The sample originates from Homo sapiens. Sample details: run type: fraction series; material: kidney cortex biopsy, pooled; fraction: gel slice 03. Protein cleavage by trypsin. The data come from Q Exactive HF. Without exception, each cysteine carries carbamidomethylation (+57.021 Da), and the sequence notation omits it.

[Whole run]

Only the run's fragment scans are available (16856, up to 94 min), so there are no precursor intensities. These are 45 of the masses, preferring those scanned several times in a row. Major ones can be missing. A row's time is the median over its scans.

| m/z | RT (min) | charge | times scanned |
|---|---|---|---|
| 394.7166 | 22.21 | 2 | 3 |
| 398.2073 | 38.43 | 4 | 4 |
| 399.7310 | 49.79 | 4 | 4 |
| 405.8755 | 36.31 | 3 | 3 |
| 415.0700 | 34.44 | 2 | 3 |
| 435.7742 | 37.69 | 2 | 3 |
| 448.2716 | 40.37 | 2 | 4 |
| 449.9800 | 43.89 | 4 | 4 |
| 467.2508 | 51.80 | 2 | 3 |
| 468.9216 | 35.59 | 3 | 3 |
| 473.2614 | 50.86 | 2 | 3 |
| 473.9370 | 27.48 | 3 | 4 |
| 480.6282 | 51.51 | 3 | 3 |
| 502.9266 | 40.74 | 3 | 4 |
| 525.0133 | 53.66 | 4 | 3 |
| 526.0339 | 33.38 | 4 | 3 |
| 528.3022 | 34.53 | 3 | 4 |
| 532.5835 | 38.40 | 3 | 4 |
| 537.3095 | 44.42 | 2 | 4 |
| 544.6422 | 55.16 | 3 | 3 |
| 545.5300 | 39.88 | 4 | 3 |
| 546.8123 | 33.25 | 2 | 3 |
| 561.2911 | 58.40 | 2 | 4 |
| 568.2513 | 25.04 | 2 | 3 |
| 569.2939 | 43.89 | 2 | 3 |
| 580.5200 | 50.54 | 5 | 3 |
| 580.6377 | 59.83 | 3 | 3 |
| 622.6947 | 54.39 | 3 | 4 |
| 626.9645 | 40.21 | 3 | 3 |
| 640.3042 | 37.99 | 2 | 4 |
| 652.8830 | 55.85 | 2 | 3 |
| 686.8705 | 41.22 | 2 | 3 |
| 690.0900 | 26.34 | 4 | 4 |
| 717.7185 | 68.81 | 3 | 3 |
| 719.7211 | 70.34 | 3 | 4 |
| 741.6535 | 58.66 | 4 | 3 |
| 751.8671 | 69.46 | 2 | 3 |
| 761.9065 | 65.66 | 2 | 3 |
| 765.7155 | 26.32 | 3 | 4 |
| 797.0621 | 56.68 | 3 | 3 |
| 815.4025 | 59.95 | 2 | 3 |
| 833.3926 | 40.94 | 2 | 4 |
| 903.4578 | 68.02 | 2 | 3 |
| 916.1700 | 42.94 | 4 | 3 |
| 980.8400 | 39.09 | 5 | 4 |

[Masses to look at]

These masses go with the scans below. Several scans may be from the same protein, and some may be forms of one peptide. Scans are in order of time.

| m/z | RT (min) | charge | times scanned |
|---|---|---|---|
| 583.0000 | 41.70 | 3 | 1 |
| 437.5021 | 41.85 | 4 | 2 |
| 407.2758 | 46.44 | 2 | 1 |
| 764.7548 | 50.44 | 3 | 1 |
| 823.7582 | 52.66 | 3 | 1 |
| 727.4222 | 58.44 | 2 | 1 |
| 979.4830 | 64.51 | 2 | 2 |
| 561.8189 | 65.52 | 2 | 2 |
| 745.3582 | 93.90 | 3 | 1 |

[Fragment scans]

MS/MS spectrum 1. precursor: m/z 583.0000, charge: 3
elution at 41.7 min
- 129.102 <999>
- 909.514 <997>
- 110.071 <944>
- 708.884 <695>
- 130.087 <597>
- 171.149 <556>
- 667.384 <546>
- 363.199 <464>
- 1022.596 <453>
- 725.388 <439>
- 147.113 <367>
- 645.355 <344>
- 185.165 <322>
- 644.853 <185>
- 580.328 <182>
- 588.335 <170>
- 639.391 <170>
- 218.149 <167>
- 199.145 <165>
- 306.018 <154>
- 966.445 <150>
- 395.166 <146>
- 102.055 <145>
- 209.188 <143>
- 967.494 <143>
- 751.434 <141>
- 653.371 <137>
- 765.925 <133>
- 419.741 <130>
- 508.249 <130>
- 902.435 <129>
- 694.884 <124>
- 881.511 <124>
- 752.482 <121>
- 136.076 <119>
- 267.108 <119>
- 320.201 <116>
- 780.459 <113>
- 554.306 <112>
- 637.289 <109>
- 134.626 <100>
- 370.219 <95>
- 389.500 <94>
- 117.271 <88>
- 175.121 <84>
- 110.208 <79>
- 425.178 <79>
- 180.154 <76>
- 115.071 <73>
Candidate sequences:
  VNRPSLLEIHEQLAK | 99%
Source protein: Solute carrier family 12 member 1 (SLC12A1, Q13621)
Peak labels: 102.055 imm(E), 110.071 imm(H), 129.102 y1-H2O, 130.087 y1-NH3, 147.113 y1, 218.149 y2, 267.108 HE internal, 363.199 y6++, 370.219 b3, 395.166 HEQ internal, 419.741 y7++, 508.249 IHEQ internal, 554.306 b5, 580.328 b10++, 588.335 y5, 639.391 a6, 644.853 b11++, 667.384 b6, 708.884 b12++, 725.388 y6, 780.459 b7, 909.514 b8, 1022.596 b9

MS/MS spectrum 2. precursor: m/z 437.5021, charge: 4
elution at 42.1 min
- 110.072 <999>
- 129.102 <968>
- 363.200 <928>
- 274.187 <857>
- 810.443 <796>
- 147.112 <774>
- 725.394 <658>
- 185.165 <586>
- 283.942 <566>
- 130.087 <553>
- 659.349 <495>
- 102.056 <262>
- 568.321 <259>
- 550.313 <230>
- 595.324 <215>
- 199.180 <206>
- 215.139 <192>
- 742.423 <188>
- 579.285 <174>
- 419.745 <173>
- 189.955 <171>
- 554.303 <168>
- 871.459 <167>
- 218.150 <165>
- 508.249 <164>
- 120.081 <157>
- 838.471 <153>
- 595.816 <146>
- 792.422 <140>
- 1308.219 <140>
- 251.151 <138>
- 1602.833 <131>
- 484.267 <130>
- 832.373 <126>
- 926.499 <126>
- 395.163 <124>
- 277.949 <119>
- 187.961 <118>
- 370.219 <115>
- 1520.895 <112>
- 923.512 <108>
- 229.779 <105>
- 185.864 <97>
The same neutral mass as scan 1, in a different charge state and at about the same time. Shared peaks include scan 1's b3, b5, y1, y2, y6, y6++ and y7++.
Candidate sequences:
  VNRPSLLEIHEQLAK | 99%
Source protein: Solute carrier family 12 member 1 (SLC12A1, Q13621)
Peak labels: 102.056 imm(E), 110.072 imm(H), 129.102 y1-H2O, 130.087 y1-NH3, 147.112 y1, 218.150 y2, 363.200 y6++, 370.219 b3, 419.745 y7++, 484.267 y8++, 508.249 IHEQ internal, 554.303 b5, 725.394 y6, 792.422 b14-NH3++, 838.471 y7

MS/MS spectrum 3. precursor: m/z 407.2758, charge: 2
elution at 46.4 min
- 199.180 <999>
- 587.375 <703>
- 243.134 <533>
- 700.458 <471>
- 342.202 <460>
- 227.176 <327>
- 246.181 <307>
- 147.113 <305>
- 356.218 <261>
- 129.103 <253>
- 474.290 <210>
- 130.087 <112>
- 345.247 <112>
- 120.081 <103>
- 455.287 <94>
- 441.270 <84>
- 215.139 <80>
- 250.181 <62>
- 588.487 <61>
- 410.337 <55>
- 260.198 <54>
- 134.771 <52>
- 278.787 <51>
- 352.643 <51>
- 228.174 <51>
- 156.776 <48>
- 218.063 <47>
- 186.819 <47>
Candidate sequences:
  ILLEVVK | 95%
Source protein: A-kinase anchor protein 9 (AKAP9, Q99996) (or a close relative)
Peak labels: 129.103 y1-H2O, 130.087 y1-NH3, 147.113 y1, 199.180 a2, 215.139 LE-CO internal, 227.176 b2, 243.134 LE internal, 246.181 y2, 342.202 LEV internal, 345.247 y3, 356.218 LLE internal, 441.270 LEVV internal, 455.287 LLEV internal, 474.290 y4, 587.375 y5, 700.458 y6

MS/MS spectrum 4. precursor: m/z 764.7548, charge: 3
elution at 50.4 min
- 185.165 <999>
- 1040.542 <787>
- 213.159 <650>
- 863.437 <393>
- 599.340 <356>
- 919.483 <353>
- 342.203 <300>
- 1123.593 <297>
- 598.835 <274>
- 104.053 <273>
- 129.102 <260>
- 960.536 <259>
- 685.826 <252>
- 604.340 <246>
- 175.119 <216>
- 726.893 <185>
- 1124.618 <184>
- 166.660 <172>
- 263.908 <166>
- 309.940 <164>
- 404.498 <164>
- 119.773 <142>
Candidate sequences:
  IVELLNETEKYKLDSLQTR | 90%
Source protein: A-kinase anchor protein 9 (AKAP9, Q99996)
Peak labels: 175.119 y1, 185.165 a2, 213.159 b2, 342.203 b3, 604.340 y5, 919.483 y15++, 960.536 y8, 1040.542 y17++, 1123.593 y9

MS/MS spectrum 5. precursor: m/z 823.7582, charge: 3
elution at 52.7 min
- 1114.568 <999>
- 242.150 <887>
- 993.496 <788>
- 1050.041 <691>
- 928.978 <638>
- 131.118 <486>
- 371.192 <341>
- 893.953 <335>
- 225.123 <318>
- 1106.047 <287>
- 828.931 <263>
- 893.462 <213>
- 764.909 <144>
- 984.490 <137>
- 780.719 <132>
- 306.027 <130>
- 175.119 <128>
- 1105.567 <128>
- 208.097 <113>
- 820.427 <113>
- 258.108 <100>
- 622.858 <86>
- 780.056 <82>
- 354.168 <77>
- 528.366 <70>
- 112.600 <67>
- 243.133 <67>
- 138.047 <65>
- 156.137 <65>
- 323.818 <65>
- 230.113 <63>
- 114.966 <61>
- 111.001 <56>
Candidate sequences:
  LQELEAEQQQIQEERELLSR | 90%
Source protein: A-kinase anchor protein 9 (AKAP9, Q99996)
Peak labels: 175.119 y1, 225.123 b2-NH3, 230.113 QE-CO internal, 242.150 b2, 243.133 EL internal, 258.108 QE internal, 354.168 b3-NH3, 371.192 b3, 764.909 y12++, 820.427 y13-NH3++, 828.931 y13++, 893.462 y14++, 928.978 y15++, 984.490 y16-H2O++, 993.496 y16++, 1050.041 y17++, 1105.567 y18-H2O++, 1106.047 y18-NH3++, 1114.568 y18++

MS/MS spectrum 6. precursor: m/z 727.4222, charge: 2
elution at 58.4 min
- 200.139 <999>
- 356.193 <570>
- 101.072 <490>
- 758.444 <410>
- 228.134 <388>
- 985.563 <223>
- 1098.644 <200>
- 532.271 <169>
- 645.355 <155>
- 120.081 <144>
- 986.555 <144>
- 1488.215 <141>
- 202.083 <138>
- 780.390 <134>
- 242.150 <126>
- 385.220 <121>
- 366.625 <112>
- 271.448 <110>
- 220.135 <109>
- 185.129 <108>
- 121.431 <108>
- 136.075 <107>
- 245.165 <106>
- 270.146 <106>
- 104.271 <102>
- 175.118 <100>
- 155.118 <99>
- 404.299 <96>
Candidate sequences:
  NLQLNLLLEQQK | 99%
Source protein: A-kinase anchor protein 9 (AKAP9, Q99996)
Peak labels: 101.072 imm(Q), 200.139 a2, 228.134 b2, 242.150 LQ internal, 356.193 b3, 385.220 y3-H2O, 532.271 y4, 645.355 y5, 758.444 y6, 985.563 y8, 1098.644 y9

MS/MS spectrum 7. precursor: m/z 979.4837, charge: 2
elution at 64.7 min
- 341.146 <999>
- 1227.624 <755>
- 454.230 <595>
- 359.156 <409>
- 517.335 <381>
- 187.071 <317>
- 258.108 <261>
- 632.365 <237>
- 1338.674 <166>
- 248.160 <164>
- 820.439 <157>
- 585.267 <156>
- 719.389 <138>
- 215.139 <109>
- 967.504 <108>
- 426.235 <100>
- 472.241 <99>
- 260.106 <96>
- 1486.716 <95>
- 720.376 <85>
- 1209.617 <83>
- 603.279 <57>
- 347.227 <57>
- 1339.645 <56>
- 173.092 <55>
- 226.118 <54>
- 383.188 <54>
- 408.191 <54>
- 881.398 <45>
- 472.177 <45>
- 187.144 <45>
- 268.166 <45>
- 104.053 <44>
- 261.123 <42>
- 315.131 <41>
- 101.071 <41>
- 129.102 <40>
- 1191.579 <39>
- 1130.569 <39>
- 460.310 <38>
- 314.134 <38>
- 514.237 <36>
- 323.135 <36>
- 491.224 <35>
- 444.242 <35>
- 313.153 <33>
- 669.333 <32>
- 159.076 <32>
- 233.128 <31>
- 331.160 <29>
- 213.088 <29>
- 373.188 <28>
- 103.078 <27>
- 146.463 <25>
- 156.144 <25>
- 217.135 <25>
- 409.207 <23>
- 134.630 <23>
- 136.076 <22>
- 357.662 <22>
Candidate sequences:
  DAATIMQPYFTSNGLVTK isolated at M+1 | 90%
Source protein: Cytoplasmic dynein 1 heavy chain 1 (DYNC1H1, Q14204)
Peak labels: 101.071 imm(Q), 104.053 imm(M), 129.102 y1-H2O, 136.076 imm(Y), 159.076 a2, 173.092 AT internal, 187.071 b2, 187.144 TI-CO internal, 215.139 TI internal, 226.118 QP internal, 233.128 PY-CO internal, 248.160 y2, 258.108 b3, 260.106 MQ internal, 261.123 PY internal, 331.160 a4, 341.146 b4-H2O, 347.227 y3, 359.156 b4, 373.188 IMQ internal, 408.191 PYF internal, 444.242 a5, 454.230 b5-H2O, 460.310 y4, 472.241 b5, 517.335 y5, 585.267 b6-H2O, 603.279 b6, 669.333 y12-NH3++, 1209.617 y11-NH3

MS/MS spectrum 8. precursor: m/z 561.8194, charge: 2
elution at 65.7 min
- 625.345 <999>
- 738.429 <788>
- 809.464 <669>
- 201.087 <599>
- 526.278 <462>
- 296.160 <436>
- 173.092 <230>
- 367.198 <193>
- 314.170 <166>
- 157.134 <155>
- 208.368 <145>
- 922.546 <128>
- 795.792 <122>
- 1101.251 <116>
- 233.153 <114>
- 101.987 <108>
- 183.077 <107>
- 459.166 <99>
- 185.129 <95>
Candidate sequences:
  EALAIVFFGR | 99%
Source protein: Amine oxidase [copper-containing] 3 (AOC3, Q16853)
Peak labels: 157.134 AL-CO internal, 173.092 a2, 183.077 b2-H2O, 185.129 AL internal, 201.087 b2, 296.160 b3-H2O, 314.170 b3, 367.198 b4-H2O, 526.278 y4, 625.345 y5, 738.429 y6, 809.464 y7, 922.546 y8

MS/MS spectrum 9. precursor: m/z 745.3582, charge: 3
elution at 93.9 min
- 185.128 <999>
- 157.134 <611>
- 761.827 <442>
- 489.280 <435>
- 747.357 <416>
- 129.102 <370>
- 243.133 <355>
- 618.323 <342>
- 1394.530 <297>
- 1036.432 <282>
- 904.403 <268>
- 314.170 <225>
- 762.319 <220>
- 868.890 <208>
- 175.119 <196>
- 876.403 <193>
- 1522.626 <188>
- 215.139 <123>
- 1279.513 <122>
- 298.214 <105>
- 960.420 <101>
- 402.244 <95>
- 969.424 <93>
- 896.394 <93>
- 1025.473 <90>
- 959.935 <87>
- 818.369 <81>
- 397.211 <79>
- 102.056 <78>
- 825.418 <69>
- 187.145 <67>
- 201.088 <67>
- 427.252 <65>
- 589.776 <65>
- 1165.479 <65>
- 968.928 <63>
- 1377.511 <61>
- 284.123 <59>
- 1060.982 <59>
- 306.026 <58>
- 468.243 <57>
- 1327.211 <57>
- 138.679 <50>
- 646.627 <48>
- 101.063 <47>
Candidate sequences:
  LALEATIKDNECEEESGGIR | 99%
Source protein: Solute carrier family 12 member 1 (SLC12A1, Q13621)
Peak labels: 102.056 imm(E), 157.134 a2, 175.119 y1, 185.128 b2, 187.145 TI-CO internal, 201.088 EA internal, 215.139 TI internal, 243.133 LE internal, 298.214 b3, 314.170 ALE internal, 402.244 y4, 427.252 b4, 489.280 y5, 618.323 y6, 747.357 y7, 761.827 y13++, 818.369 y14++, 868.890 y15++, 876.403 y8, 904.403 y16++, 959.935 y17-H2O++, 960.420 y17-NH3++, 968.928 y17++, 969.424 y17++ iso1, 1025.473 y18++, 1036.432 y9, 1060.982 y19++, 1165.479 y10, 1279.513 y11, 1377.511 y12-NH3, 1394.530 y12, 1522.626 y13

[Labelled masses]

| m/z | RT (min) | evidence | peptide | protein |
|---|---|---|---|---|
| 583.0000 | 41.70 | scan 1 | VNRPSLLEIHEQLAK | SLC12A1 |
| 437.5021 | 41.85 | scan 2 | VNRPSLLEIHEQLAK | SLC12A1 |
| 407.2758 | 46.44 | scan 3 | ILLEVVK | AKAP9 (or a close relative) |
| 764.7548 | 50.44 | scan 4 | IVELLNETEKYKLDSLQTR | AKAP9 |
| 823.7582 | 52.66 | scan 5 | LQELEAEQQQIQEERELLSR | AKAP9 |
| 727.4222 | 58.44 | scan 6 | NLQLNLLLEQQK | AKAP9 |
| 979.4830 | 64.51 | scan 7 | DAATIMQPYFTSNGLVTK isolated at M+1 | DYNC1H1 |
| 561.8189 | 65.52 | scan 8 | EALAIVFFGR | AOC3 |
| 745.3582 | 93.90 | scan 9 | LALEATIKDNECEEESGGIR | SLC12A1 |

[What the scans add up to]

- Scans 1, 2 and 9: 2 peptides of Solute carrier family 12 member 1 (SLC12A1, Q13621). These scans cover residues 126-140 and 839-858 of its 1099 residues.
- Scans 3, 4, 5 and 6: 4 peptides of A-kinase anchor protein 9 (AKAP9, Q99996). These scans cover residues 1734-1740, 1959-1978, 3256-3267 and 3359-3377 of its 3907 residues. 1 of the peptides could also come from a close relative.